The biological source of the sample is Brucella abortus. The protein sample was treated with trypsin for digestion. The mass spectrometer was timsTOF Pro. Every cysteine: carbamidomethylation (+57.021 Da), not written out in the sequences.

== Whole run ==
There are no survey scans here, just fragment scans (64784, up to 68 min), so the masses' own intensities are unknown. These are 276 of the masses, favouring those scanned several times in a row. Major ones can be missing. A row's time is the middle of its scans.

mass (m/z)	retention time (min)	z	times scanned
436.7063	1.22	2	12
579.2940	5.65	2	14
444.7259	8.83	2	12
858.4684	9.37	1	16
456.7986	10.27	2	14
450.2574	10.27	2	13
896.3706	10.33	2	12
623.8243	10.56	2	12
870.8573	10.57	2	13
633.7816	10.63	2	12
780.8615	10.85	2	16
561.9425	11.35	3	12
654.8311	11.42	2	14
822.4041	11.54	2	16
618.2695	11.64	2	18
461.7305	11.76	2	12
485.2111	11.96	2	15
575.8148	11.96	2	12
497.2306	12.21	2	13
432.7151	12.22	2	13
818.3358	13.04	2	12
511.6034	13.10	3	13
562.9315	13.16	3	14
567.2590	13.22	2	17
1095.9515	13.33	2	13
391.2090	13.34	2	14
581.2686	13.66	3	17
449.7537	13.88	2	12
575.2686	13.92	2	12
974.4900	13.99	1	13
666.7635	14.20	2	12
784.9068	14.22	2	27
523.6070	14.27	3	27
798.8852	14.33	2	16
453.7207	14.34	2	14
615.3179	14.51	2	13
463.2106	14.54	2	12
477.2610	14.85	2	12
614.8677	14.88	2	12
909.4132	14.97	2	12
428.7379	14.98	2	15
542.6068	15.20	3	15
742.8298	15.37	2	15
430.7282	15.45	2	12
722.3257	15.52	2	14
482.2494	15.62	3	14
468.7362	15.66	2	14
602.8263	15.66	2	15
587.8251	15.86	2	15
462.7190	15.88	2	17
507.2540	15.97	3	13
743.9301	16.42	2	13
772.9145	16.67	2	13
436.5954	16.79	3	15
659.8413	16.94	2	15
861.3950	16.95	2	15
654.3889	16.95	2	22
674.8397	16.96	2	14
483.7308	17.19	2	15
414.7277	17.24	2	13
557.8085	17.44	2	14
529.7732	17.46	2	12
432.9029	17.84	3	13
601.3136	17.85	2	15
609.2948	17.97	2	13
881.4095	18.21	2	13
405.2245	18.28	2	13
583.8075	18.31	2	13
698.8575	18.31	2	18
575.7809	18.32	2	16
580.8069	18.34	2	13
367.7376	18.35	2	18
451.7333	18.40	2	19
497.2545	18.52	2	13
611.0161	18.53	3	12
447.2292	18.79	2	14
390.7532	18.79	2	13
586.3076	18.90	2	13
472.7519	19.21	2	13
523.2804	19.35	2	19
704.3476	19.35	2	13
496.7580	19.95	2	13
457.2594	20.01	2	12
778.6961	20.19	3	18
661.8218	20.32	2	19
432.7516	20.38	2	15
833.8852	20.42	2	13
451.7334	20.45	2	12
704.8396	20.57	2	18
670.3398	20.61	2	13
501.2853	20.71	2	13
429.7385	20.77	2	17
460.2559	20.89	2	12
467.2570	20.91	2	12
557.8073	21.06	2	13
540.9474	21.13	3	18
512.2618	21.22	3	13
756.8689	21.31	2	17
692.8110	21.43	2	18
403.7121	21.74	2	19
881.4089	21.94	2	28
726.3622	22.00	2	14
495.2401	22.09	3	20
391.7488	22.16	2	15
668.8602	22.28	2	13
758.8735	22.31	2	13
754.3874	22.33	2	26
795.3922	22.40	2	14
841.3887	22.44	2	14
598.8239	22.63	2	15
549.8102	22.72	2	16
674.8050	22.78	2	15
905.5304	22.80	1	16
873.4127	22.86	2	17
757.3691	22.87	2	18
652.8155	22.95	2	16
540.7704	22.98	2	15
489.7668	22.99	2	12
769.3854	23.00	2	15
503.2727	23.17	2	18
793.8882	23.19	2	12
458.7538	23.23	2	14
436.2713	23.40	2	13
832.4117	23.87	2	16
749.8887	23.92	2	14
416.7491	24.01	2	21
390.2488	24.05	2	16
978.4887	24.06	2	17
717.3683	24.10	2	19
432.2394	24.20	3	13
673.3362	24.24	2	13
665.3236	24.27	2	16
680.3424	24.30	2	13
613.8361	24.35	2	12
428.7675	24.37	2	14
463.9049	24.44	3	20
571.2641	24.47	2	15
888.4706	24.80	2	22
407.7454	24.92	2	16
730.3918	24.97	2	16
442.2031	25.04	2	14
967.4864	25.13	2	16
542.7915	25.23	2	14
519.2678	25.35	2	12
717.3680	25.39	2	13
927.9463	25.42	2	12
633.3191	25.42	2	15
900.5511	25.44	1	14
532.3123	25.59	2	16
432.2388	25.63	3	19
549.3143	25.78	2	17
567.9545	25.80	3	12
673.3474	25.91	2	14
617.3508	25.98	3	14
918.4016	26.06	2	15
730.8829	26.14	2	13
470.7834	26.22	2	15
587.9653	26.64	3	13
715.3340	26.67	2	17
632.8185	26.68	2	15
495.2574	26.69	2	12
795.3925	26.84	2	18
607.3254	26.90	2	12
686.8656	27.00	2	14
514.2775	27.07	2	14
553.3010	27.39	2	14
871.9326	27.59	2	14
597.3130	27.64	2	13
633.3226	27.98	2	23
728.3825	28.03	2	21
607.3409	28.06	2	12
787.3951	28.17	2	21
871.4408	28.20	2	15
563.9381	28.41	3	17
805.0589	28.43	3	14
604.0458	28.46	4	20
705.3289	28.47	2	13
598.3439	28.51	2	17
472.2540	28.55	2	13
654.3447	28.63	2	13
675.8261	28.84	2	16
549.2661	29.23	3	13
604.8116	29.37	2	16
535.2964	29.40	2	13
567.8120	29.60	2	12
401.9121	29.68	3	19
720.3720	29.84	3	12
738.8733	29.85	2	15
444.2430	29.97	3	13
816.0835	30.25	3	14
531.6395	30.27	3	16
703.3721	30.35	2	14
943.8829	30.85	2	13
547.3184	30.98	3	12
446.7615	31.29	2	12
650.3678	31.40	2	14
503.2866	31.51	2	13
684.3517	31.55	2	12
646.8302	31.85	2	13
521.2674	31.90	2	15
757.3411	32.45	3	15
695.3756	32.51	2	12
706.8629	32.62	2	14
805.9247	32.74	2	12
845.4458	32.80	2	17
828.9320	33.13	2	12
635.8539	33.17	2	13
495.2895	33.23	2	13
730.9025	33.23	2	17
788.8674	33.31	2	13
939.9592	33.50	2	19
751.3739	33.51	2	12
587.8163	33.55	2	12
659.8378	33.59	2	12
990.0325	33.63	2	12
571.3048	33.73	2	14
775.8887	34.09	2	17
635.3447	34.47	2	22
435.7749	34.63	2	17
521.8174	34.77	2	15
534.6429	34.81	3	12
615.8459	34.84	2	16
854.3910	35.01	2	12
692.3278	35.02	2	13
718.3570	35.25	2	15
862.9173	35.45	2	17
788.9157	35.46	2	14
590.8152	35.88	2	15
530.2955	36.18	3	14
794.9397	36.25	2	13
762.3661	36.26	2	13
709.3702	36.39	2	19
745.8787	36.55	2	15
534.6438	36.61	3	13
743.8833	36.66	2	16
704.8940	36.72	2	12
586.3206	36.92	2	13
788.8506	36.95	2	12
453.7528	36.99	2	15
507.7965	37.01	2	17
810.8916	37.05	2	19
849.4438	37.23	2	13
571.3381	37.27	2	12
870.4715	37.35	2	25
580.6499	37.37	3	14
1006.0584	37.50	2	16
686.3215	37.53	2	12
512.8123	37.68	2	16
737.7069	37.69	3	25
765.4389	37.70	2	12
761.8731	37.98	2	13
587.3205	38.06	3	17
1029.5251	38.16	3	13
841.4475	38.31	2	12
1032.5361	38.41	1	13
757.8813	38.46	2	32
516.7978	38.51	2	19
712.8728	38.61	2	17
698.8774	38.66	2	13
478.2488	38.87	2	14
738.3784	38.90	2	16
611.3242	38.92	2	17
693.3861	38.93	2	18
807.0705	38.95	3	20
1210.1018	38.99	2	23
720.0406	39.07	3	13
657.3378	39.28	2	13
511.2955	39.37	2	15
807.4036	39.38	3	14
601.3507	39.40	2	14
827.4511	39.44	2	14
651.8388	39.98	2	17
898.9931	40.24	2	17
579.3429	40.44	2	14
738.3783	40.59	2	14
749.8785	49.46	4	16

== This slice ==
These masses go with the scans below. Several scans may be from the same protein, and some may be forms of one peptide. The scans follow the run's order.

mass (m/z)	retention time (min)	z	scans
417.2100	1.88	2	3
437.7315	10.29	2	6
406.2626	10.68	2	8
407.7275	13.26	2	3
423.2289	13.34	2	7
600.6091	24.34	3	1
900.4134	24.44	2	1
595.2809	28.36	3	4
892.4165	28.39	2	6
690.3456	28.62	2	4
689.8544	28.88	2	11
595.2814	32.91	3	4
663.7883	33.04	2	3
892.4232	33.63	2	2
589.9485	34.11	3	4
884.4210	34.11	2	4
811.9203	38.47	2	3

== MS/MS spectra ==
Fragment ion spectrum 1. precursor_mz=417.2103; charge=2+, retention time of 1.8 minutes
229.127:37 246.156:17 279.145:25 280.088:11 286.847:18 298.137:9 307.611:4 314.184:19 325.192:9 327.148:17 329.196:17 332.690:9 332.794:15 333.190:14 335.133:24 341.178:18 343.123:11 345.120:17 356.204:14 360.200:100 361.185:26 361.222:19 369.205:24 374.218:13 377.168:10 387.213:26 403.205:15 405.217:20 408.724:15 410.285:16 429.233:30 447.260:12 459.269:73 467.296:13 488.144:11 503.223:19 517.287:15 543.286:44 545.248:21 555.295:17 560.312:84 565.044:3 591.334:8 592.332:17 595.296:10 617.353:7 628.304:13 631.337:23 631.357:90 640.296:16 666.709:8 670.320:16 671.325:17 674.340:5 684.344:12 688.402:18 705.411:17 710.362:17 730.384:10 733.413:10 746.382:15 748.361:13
Peptide call: SDATVNAR (99%)
What each peak is: y2 at 246.156 | y3 at 360.200 | y4 at 459.269 | y5 at 560.312 | y6 at 631.357 | y7 at 746.382 | y2-NH3 at 229.127 | y5-NH3 at 543.286

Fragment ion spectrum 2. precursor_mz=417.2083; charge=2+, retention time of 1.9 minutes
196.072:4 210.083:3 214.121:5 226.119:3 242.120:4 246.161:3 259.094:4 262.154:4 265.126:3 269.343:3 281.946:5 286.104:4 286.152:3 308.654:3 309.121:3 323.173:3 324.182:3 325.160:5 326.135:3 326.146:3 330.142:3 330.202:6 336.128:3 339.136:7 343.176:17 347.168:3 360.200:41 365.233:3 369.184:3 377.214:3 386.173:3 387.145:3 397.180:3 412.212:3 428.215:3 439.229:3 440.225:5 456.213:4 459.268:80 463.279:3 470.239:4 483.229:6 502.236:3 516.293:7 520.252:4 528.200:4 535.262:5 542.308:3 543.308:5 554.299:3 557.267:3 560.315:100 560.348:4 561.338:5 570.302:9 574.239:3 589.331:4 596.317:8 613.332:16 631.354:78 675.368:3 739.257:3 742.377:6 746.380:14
The same precursor as scan 1 and at about the same time. Recurring here: that scan's y3, y4, y5, y6 and y7.
Peptide call: SDATVNAR (99%)
What each peak is: y3 at 360.200 | y4 at 459.268 | y5 at 560.315 | y6 at 631.354 | y7 at 746.380 | y3-NH3 at 343.176 | y5-H2O at 542.308 | b5-H2O at 456.213 | int VN at 214.121

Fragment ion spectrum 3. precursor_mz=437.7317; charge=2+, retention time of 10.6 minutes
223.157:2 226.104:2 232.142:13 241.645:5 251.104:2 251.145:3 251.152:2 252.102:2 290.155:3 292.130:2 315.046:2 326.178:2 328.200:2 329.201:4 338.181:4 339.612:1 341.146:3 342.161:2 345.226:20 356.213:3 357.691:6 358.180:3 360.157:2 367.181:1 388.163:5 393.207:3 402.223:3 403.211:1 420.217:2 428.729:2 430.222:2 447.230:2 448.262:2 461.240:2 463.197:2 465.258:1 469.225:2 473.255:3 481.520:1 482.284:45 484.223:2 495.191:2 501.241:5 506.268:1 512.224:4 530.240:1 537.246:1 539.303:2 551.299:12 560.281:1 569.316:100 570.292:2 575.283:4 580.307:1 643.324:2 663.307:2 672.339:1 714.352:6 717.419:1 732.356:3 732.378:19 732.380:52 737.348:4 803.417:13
Peptide call: AAYSHIGR (99%)
What each peak is: y2 at 232.142 | y3 at 345.226 | y4 at 482.284 | y4++ at 241.645 | y5 at 569.316 | y6 at 732.378 | y7 at 803.417 | b5 at 530.240 | b6 at 643.324 | y3-NH3 at 328.200 | y4-NH3 at 465.258 | y5-H2O at 551.299 | y6-H2O++ at 357.691 | y6-NH3++ at 358.180 | y7-H2O++ at 393.207 | b5-H2O at 512.224 | parent-H2O++ at 428.729 | int HI-CO at 223.157 | int YS at 251.104 | int HI at 251.152 | int SHI at 338.181 | int YSH at 388.163

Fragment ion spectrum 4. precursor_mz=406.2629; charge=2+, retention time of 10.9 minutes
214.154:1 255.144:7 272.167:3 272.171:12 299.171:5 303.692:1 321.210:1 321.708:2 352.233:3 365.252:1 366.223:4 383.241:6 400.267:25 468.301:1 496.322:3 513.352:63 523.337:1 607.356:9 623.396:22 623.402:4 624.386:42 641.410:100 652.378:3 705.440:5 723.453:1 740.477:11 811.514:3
Peptide call: AVQLKPR (99%)
What each peak is: y2 at 272.171 | y3 at 400.267 | y4 at 513.352 | y5 at 641.410 | y5++ at 321.210 | y6 at 740.477 | b3 at 299.171 | y2-NH3 at 255.144 | y3-NH3 at 383.241 | y4-NH3 at 496.322 | y5-NH3 at 624.386 | y6-NH3 at 723.453 | parent at 811.514

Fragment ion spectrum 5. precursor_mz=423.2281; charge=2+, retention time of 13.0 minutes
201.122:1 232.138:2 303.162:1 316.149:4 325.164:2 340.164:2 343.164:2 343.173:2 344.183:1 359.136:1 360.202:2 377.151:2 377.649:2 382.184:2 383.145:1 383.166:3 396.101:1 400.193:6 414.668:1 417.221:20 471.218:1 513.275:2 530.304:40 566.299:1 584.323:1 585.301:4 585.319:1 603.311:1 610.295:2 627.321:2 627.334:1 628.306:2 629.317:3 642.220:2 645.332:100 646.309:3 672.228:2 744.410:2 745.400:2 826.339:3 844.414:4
Peptide call: TVDLGQGR (99%)
What each peak is: y2 at 232.138 | y3 at 360.202 | y4 at 417.221 | y5 at 530.304 | y6 at 645.332 | y7 at 744.410 | b2 at 201.122 | b3 at 316.149 | y3-NH3 at 343.173 | y4-NH3 at 400.193 | y5-NH3 at 513.275 | y6-H2O at 627.321 | y6-NH3 at 628.306

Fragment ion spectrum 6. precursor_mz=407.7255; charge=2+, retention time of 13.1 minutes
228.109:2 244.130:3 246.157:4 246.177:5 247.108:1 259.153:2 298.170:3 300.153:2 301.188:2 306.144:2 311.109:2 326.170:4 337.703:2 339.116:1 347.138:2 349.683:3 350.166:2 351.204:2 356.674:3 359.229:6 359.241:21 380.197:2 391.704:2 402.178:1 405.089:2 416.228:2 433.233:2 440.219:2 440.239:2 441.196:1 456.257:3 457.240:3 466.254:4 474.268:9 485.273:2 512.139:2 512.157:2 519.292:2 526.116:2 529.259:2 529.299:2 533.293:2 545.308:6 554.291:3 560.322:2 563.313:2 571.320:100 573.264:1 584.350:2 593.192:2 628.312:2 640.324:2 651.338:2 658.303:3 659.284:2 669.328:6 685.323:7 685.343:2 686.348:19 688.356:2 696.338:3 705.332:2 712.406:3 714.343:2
Peptide call: KDPDLAR (99%)
What each peak is: y2 at 246.157 | y3 at 359.241 | y4 at 474.268 | y5 at 571.320 | y6 at 686.348 | b2 at 244.130 | y4-H2O at 456.257 | y4-NH3 at 457.240 | y5-NH3 at 554.291 | y6-NH3 at 669.328 | int PDL at 326.170 | int DPDL at 441.196

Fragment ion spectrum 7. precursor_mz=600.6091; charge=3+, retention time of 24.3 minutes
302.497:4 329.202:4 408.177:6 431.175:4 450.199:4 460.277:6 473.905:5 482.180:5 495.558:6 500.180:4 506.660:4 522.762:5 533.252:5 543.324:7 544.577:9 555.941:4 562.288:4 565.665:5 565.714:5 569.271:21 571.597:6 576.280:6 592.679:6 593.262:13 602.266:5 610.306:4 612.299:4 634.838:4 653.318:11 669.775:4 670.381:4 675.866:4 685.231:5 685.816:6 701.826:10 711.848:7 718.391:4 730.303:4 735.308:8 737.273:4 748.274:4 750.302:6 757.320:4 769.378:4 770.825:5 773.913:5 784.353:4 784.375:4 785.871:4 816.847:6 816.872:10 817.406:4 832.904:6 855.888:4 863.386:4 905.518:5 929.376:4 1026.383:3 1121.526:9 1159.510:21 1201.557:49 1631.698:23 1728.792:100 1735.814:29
Peptide call: APFDM[+15.9949]ATM[+15.9949]EADKEAIK (98%)
What each peak is: y4 at 460.277 | y10++ at 576.280 | y13+++ at 495.558 | y14 at 1631.698 | y14+++ at 544.577 | y15 at 1728.792 | b7 at 750.302 | b9 at 1026.383 | b13++ at 735.308 | b14++ at 770.825 | y15-H2O++ at 855.888

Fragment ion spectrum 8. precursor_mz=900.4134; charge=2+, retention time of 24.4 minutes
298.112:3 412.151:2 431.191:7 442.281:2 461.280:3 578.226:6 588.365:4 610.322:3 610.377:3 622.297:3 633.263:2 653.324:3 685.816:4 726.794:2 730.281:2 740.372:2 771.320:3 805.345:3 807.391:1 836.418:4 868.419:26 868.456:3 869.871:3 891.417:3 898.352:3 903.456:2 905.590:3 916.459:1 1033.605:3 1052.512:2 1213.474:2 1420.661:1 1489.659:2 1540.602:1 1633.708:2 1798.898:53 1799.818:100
Peptide call: APFDM[+15.9949]ATM[+15.9949]EADKEAIK (90%)
What each peak is: y5 at 588.365 | b4 at 431.191 | b5 at 578.226 | b14 at 1540.602 | y13-CH4SO at 1420.661 | b13-NH3++ at 726.794 | parent-CH4SO++ at 868.419 | parent-H2O++ at 891.417 | parent at 1799.818

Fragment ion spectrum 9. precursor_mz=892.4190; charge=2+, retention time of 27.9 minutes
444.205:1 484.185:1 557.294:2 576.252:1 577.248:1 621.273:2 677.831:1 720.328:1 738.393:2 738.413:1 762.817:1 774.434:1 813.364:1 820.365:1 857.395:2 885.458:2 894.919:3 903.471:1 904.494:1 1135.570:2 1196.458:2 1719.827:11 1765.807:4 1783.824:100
Peptide call: APFDM[+15.9949]ATMEADKEAIK (85%) or none of these (15%)
What each peak is: y7 at 774.434 | y8 at 903.471 | y10 at 1135.570 | b11 at 1196.458 | b14++ at 762.817 | y8-H2O at 885.458 | parent at 1783.824

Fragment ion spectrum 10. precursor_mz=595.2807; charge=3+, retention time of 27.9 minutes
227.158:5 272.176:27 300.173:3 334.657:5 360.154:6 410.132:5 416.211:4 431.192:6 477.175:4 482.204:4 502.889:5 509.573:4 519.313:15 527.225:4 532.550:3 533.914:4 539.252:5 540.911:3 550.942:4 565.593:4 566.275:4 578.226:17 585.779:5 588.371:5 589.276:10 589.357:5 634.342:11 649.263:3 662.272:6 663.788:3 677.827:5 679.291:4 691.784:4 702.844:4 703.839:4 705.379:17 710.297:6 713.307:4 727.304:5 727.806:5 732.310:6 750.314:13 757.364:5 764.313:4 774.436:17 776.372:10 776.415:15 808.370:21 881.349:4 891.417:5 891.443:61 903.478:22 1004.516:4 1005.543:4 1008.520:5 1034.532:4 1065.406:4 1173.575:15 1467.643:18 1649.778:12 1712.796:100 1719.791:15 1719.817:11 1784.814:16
Against scan 7, the neutral mass is about 15.99 Da lighter. The peaks in common include that scan's b7. Moved by the same mass, divided by the ion's charge: that scan's b13++ to 727.304, y14+++ to 539.252, y15 to 1712.796.
Peptide call: APFDM[+15.9949]ATMEADKEAIK (99%)
What each peak is: y5 at 588.371 | y7 at 774.436 | y8 at 903.478 | y9 at 1034.532 | y14++ at 808.370 | y14+++ at 539.252 | y15 at 1712.796 | b4 at 431.192 | b5 at 578.226 | b6 at 649.263 | b7 at 750.314 | b8 at 881.349 | b13++ at 727.304 | y14-CH4SO++ at 776.372 | b7-H2O at 732.310 | parent-H2O+++ at 589.276 | int PFD at 360.154 | b13++ iso1 at 727.806
Probably mixed in: WIDAADGTTIK (2+, m/z 595.80): b2 at 300.173 | y5 at 519.313 | y6 at 634.342 | y7 at 705.379 | y8 at 776.415 | y9 at 891.443

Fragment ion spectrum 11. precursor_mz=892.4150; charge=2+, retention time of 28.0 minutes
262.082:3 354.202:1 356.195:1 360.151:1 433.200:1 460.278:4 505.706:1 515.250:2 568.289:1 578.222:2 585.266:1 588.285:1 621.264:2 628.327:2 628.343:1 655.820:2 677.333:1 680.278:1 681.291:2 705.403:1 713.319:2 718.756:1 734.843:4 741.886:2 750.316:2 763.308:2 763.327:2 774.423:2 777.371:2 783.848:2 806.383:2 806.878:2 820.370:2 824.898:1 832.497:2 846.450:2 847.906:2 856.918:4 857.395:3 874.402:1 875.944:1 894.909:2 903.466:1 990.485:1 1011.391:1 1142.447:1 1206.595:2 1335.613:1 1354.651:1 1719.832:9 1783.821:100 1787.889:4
Same neutral mass as scan 10, at another charge and at about the same time. Recurring here: scan 10's b5, b7, y7 and y8.
Peptide call: APFDM[+15.9949]ATMEADKEAIK (90%)
What each peak is: y4 at 460.278 | y7 at 774.423 | y8 at 903.466 | y10++ at 568.289 | y11 at 1206.595 | y12++ at 677.333 | y13++ at 734.843 | b5 at 578.222 | b7 at 750.316 | y12-H2O at 1335.613 | y15-H2O++ at 847.906 | b6-CH4SO at 585.266 | parent at 1783.821

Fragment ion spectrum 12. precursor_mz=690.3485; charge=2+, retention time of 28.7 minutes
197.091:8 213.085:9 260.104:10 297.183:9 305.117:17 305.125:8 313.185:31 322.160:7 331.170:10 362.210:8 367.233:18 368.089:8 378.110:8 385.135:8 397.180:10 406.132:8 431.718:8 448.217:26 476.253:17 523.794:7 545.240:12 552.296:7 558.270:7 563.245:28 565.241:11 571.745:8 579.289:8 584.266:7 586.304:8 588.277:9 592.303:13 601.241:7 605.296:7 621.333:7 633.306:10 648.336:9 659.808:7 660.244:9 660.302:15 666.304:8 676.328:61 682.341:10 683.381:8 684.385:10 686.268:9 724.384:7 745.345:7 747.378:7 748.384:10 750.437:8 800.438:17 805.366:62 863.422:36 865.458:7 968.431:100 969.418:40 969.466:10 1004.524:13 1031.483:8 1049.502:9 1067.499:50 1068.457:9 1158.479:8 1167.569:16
Peptide call: VNVVYEIN[+0.9840]EGSR (99%)
What each peak is: y4 at 448.217 | y5 at 563.245 | y6 at 676.328 | y7 at 805.366 | y8 at 968.431 | y9 at 1067.499 | b3 at 313.185 | y5-H2O at 545.240 | y9-H2O at 1049.502 | b2-NH3 at 197.091 | int VVY at 362.210 | int NVVY at 476.253

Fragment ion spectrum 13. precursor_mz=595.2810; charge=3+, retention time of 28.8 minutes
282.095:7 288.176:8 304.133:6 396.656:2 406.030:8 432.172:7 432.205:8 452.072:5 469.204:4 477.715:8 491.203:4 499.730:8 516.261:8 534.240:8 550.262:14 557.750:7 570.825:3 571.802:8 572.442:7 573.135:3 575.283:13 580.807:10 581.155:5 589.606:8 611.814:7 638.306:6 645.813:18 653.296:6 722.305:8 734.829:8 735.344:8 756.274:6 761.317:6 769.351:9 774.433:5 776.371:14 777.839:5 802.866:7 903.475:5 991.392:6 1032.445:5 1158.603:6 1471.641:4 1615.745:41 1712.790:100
The same precursor as scan 10. A modification may sit on another residue here, which would move the fragments between the two sites. Shared peaks include scan 10's y7, y8 and y15.
Peptide call: APFDMATM[+15.9949]EADKEAIK (75%) or APFDM[+15.9949]ATMEADKEAIK (10%)
What each peak is (top candidate): y7 at 774.433 | y8 at 903.475 | y11++ at 611.814 | y13++ at 734.829 | y14 at 1615.745 | y15 at 1712.790 | y11-CH4SO at 1158.603 | a3 at 288.176 | parent-NH3+++ at 589.606 | int MAT at 304.133

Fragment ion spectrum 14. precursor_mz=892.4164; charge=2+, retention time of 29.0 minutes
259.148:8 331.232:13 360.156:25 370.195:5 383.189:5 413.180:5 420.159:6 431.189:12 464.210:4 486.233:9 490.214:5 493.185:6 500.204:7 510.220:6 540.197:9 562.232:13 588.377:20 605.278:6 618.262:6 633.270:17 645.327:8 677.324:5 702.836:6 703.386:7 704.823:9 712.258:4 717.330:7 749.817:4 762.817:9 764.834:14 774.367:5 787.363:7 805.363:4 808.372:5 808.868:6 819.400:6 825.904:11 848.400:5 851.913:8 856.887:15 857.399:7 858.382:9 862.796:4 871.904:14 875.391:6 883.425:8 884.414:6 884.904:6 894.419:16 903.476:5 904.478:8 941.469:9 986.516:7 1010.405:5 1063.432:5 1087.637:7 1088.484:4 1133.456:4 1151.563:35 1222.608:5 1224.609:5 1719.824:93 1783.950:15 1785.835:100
Same neutral mass as scan 10, in a different charge state. A modification may sit on another residue here, which would move the fragments between the two sites. Recurring here: that scan's b4, y5, y8 and y14++.
Peptide call: APFDMATM[+15.9949]EADKEAIK (99%)
What each peak is: y3 at 331.232 | y5 at 588.377 | y6 at 703.386 | y8 at 903.476 | y10 at 1151.563 | y11 at 1222.608 | y12++ at 677.324 | y14++ at 808.372 | y15++ at 856.887 | b4 at 431.189 | b5 at 562.232 | b6 at 633.270 | b9 at 1010.405 | b14++ at 762.817 | y9-CH4SO at 986.516 | y12-CH4SO++ at 645.327 | y15-NH3++ at 848.400 | b4-H2O at 413.180 | b10-H2O at 1063.432 | a6 at 605.278 | parent-H2O++ at 883.425 | int PFD at 360.156 | y14++ iso1 at 808.868

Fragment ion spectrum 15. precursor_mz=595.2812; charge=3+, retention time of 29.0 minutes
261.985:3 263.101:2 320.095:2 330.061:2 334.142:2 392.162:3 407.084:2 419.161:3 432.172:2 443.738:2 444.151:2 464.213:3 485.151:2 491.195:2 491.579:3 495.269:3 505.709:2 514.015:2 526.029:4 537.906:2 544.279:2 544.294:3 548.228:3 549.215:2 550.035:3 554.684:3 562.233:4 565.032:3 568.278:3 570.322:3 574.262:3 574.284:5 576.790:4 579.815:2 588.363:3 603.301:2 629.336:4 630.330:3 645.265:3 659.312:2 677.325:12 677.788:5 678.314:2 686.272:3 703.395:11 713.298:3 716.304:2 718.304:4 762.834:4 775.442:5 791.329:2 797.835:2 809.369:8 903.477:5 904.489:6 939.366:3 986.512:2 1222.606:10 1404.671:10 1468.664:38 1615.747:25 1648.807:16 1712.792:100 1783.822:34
Same precursor as scan 10. A modification may sit on another residue here, which would move the fragments between the two sites. Recurring here: scan 10's y5, y8 and y15.
Peptide call: APFDMATM[+15.9949]EADKEAIK (99%)
What each peak is: y5 at 588.363 | y6 at 703.395 | y8 at 903.477 | y11 at 1222.606 | y12++ at 677.325 | y13 at 1468.664 | y14 at 1615.747 | y15 at 1712.792 | b5 at 562.233 | b14++ at 762.834 | y8-NH3++ at 443.738 | y9-CH4SO at 986.512 | y11-NH3++ at 603.301 | y13-CH4SO at 1404.671 | b7-H2O at 716.304 | b13-H2O++ at 718.304 | parent at 1783.822 | int FD at 263.101 | int DMAT at 419.161 | int PFDM at 491.195

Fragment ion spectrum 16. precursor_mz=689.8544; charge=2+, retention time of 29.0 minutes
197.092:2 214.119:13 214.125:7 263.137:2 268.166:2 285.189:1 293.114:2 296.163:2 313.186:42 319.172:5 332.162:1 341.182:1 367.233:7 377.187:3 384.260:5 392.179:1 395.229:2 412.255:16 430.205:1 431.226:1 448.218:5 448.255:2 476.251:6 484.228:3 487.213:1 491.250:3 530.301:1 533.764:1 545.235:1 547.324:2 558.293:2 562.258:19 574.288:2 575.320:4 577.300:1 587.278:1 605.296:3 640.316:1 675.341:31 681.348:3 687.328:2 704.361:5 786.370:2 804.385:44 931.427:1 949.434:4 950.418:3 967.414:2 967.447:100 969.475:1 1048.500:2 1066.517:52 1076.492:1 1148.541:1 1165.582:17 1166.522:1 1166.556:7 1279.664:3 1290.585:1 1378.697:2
Relative to scan 12, the neutral mass is about 0.99 Da lighter. Shared peaks include scan 12's b3 and y4. Moved by the same mass: scan 12's y5 to 562.258, y6 to 675.341, y7 to 804.385, y8 to 967.447, y9 to 1066.517.
Peptide call: VNVVYEINEGSR (99%)
What each peak is: y3 at 319.172 | y4 at 448.218 | y5 at 562.258 | y6 at 675.341 | y7 at 804.385 | y8 at 967.447 | y8++ at 484.228 | y9 at 1066.517 | y9++ at 533.764 | y10 at 1165.582 | y11++ at 640.316 | b2 at 214.119 | b3 at 313.186 | b4 at 412.255 | b5 at 575.320 | b6 at 704.361 | y4-H2O at 430.205 | y5-NH3 at 545.235 | y7-H2O at 786.370 | y8-H2O at 949.434 | y8-NH3 at 950.418 | y9-H2O at 1048.500 | y10-H2O++ at 574.288 | b2-NH3 at 197.092 | b3-NH3 at 296.163 | b4-NH3 at 395.229 | b5-NH3 at 558.293 | b6-NH3 at 687.328 | a3 at 285.189 | a4 at 384.260 | a5 at 547.324 | parent at 1378.697 | int VY at 263.137 | int YE at 293.114 | int VYE at 392.179 | int NVVY at 476.251 | int VVYE at 491.250

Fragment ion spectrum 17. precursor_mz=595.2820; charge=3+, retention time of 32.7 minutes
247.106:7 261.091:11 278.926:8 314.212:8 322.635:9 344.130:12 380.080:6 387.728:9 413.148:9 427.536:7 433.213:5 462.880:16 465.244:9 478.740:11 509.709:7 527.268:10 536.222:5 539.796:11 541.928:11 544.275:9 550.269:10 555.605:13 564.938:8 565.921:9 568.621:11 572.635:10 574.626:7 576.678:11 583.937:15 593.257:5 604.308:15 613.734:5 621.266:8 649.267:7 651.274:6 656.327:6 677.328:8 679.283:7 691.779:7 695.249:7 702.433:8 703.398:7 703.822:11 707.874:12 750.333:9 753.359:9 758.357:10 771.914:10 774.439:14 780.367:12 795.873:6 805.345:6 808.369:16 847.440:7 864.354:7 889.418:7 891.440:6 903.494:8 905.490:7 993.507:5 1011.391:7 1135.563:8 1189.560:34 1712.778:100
The same precursor as scan 15, but 4 min later. A modification may sit on another residue here, which would move the fragments between the two sites. Shared peaks include that scan's y6, y8, y12++ and y15.
Peptide call: APFDM[+15.9949]ATMEADKEAIK (85%) or none of these (15%)
What each peak is: y6 at 703.398 | y7 at 774.439 | y7++ at 387.728 | y8 at 903.494 | y10 at 1135.563 | y12++ at 677.328 | y14++ at 808.369 | y15 at 1712.778 | b6 at 649.267 | y3-NH3 at 314.212 | y11-NH3 at 1189.560

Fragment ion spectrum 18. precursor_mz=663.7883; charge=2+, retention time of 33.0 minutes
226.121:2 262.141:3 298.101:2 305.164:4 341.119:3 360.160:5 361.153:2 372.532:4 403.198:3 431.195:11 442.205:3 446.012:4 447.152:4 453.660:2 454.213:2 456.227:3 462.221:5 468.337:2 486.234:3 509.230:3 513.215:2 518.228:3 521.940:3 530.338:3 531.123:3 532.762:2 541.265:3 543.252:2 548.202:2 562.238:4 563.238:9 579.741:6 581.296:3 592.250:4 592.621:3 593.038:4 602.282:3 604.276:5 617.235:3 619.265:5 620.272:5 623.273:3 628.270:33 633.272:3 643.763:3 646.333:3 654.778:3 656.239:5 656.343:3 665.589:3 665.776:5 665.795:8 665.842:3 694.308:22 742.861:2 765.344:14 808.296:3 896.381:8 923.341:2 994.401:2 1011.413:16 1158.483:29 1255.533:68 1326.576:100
Against scan 14, this peptide measures about 457.26 Da lighter. The peaks in common include scan 14's b4, b5 and b6. Shifted by that mass, divided by the ion's charge: scan 14's y10 to 694.308 (y6 here), y11 to 765.344 (y7 here), y14++ to 579.741 (y10++ here), y15++ to 628.270 (y11++ here).
Peptide call: APFDMATMEADK (99%)
What each peak is: y2 at 262.141 | y4 at 462.221 | y6 at 694.308 | y7 at 765.344 | y8 at 896.381 | y9 at 1011.413 | y10 at 1158.483 | y10++ at 579.741 | y11 at 1255.533 | y11++ at 628.270 | b4 at 431.195 | b5 at 562.238 | b6 at 633.272 | b9 at 994.401 | y11-H2O++ at 619.265 | a4 at 403.198 | parent-H2O++ at 654.778 | parent at 1326.576 | int MEAD at 447.152

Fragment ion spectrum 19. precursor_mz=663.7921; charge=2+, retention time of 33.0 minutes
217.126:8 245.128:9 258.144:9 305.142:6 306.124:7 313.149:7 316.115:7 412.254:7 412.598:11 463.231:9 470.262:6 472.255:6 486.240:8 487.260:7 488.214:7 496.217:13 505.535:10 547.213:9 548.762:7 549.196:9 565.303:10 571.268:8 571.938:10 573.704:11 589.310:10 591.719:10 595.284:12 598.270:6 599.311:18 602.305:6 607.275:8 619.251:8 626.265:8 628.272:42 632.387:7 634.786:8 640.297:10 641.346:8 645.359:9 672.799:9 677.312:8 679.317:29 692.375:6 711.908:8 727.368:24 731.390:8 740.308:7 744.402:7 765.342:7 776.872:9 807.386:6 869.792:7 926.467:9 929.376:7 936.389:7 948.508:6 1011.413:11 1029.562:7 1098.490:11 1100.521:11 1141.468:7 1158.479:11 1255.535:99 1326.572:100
Same precursor as scan 18 and at about the same time. Recurring here: that scan's y7, y9, y10, y11 and y11++.
Peptide call: APFDMATMEADK (90%)
What each peak is: y7 at 765.342 | y9 at 1011.413 | y10 at 1158.479 | y11 at 1255.535 | y11++ at 628.272 | parent at 1326.572 | int EAD at 316.115

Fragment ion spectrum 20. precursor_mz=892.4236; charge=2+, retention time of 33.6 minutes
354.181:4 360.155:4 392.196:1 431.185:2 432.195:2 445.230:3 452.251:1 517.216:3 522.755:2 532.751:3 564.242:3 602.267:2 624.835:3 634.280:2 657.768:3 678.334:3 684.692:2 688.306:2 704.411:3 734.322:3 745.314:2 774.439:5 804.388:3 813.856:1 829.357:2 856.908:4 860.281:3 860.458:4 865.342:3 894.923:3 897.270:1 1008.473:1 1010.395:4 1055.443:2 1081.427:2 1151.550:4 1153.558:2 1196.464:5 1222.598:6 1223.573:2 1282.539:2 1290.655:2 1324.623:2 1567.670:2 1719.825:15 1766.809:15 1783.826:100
Same precursor as scan 14, but 5 min later. Recurring here: scan 14's b4, b9, y10 and y11.
Peptide call: APFDMATM[+15.9949]EADKEAIK (90%)
What each peak is: y7 at 774.439 | y8++ at 452.251 | y10 at 1151.550 | y11 at 1222.598 | y15++ at 856.908 | b4 at 431.185 | b7 at 734.322 | b9 at 1010.395 | b10 at 1081.427 | b11 at 1196.464 | parent at 1783.826

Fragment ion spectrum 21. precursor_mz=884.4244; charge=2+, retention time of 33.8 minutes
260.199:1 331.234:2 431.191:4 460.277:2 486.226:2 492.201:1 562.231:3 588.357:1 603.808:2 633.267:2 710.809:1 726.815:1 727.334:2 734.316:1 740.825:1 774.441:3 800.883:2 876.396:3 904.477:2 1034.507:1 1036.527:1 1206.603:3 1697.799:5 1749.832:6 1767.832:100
Relative to scan 11, this peptide measures about 15.98 Da lighter. Shared peaks include scan 11's y4, y7 and y11. Moved by the same mass: scan 11's b5 to 562.231.
Peptide call: APFDMATMEADKEAIK (99%)
What each peak is: y2 at 260.199 | y3 at 331.234 | y4 at 460.277 | y7 at 774.441 | y9 at 1034.507 | y11 at 1206.603 | y11++ at 603.808 | b4 at 431.191 | b5 at 562.231 | b6 at 633.267 | b7 at 734.316 | parent at 1767.832

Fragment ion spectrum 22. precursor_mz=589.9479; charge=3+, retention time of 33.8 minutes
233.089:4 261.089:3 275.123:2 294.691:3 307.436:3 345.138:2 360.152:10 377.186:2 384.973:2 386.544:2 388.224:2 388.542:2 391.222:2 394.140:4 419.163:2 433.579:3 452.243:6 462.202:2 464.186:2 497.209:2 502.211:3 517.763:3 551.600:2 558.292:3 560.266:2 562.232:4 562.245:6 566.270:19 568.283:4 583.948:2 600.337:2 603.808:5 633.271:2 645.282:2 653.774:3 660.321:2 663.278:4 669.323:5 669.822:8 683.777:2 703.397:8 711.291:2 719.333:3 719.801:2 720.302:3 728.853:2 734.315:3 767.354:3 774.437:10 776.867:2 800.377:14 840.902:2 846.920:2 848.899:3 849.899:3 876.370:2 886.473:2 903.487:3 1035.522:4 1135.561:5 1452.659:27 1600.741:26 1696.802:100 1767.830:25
Same neutral mass as scan 21, in a different charge state and at about the same time. Recurring here: that scan's b5, b6, b7, y7 and y11++.
Peptide call: APFDMATMEADKEAIK (99%)
What each peak is: y5++ at 294.691 | y6 at 703.397 | y7 at 774.437 | y8 at 903.487 | y8++ at 452.243 | y9++ at 517.763 | y10 at 1135.561 | y10++ at 568.283 | y11++ at 603.808 | y12++ at 669.323 | y13 at 1452.659 | y14++ at 800.377 | y15 at 1696.802 | y15++ at 848.899 | y15+++ at 566.270 | b5 at 562.232 | b6 at 633.271 | b7 at 734.315 | y12-H2O++ at 660.321 | parent-H2O+++ at 583.948 | parent at 1767.830 | int ME at 261.089 | int FDM at 394.140 | int DMAT at 419.163 | int PFDMAT at 663.278 | y12++ iso1 at 669.822

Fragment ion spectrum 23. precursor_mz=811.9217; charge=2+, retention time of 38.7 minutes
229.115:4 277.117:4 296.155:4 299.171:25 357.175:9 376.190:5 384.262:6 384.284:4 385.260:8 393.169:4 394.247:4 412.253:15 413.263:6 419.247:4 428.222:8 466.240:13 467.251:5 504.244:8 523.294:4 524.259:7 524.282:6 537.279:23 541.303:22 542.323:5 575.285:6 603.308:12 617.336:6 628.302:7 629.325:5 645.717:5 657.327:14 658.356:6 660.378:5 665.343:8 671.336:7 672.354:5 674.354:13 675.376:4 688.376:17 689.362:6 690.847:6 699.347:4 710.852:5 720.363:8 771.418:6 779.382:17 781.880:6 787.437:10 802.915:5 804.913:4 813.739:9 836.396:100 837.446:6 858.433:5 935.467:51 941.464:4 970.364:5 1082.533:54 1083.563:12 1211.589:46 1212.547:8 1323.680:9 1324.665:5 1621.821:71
Peptide call: IANIEFVGNQAFSGR (99%)
What each peak is: y4 at 466.240 | y5 at 537.279 | y6 at 665.343 | y7 at 779.382 | y8 at 836.396 | y9 at 935.467 | y10 at 1082.533 | y11 at 1211.589 | y12 at 1324.665 | b3 at 299.171 | b4 at 412.253 | b5 at 541.303 | b6 at 688.376 | b7 at 787.437 | y13-H2O++ at 710.852 | b4-H2O at 394.247 | b5-H2O at 523.294 | b5-NH3 at 524.282 | b6-NH3 at 671.336 | b9-NH3 at 941.464 | a4 at 384.262 | parent-H2O++ at 802.915 | int EF at 277.117 | int NIE at 357.175 | int NIEF at 504.244

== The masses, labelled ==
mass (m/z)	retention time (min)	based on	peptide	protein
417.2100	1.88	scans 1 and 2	SDATVNAR	bamA
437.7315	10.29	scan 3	AAYSHIGR	bamA
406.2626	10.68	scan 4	AVQLKPR	bamA
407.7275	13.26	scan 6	KDPDLAR	bamA
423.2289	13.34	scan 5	TVDLGQGR	bamA
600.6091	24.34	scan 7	APFDM[+15.9949]ATM[+15.9949]EADKEAIK	bamA
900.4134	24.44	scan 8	APFDM[+15.9949]ATM[+15.9949]EADKEAIK	bamA
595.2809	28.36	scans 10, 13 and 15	APFDM[+15.9949]ATMEADKEAIK	bamA
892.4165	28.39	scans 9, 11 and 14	APFDMATM[+15.9949]EADKEAIK	bamA
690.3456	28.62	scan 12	VNVVYEIN[+0.9840]EGSR	bamA
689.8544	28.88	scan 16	VNVVYEINEGSR	bamA
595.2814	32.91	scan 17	APFDM[+15.9949]ATMEADKEAIK	bamA
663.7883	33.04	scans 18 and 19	APFDMATMEADK	bamA
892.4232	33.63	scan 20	APFDMATM[+15.9949]EADKEAIK	bamA
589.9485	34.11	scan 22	APFDMATMEADKEAIK	bamA
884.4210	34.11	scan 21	APFDMATMEADKEAIK	bamA
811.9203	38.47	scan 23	IANIEFVGNQAFSGR	bamA

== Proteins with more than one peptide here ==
- Scans 1, 2, 3, 4, 5, 6, 7, 8, 9, 10, 11, 12, 13, 14, 15, 16, 17, 18, 19, 20, 21, 22 and 23: 9 peptides of Outer membrane protein assembly factor BamA (bamA, Q57CY5). These scans cover residues 121-186 and 189-203 of its 781 residues.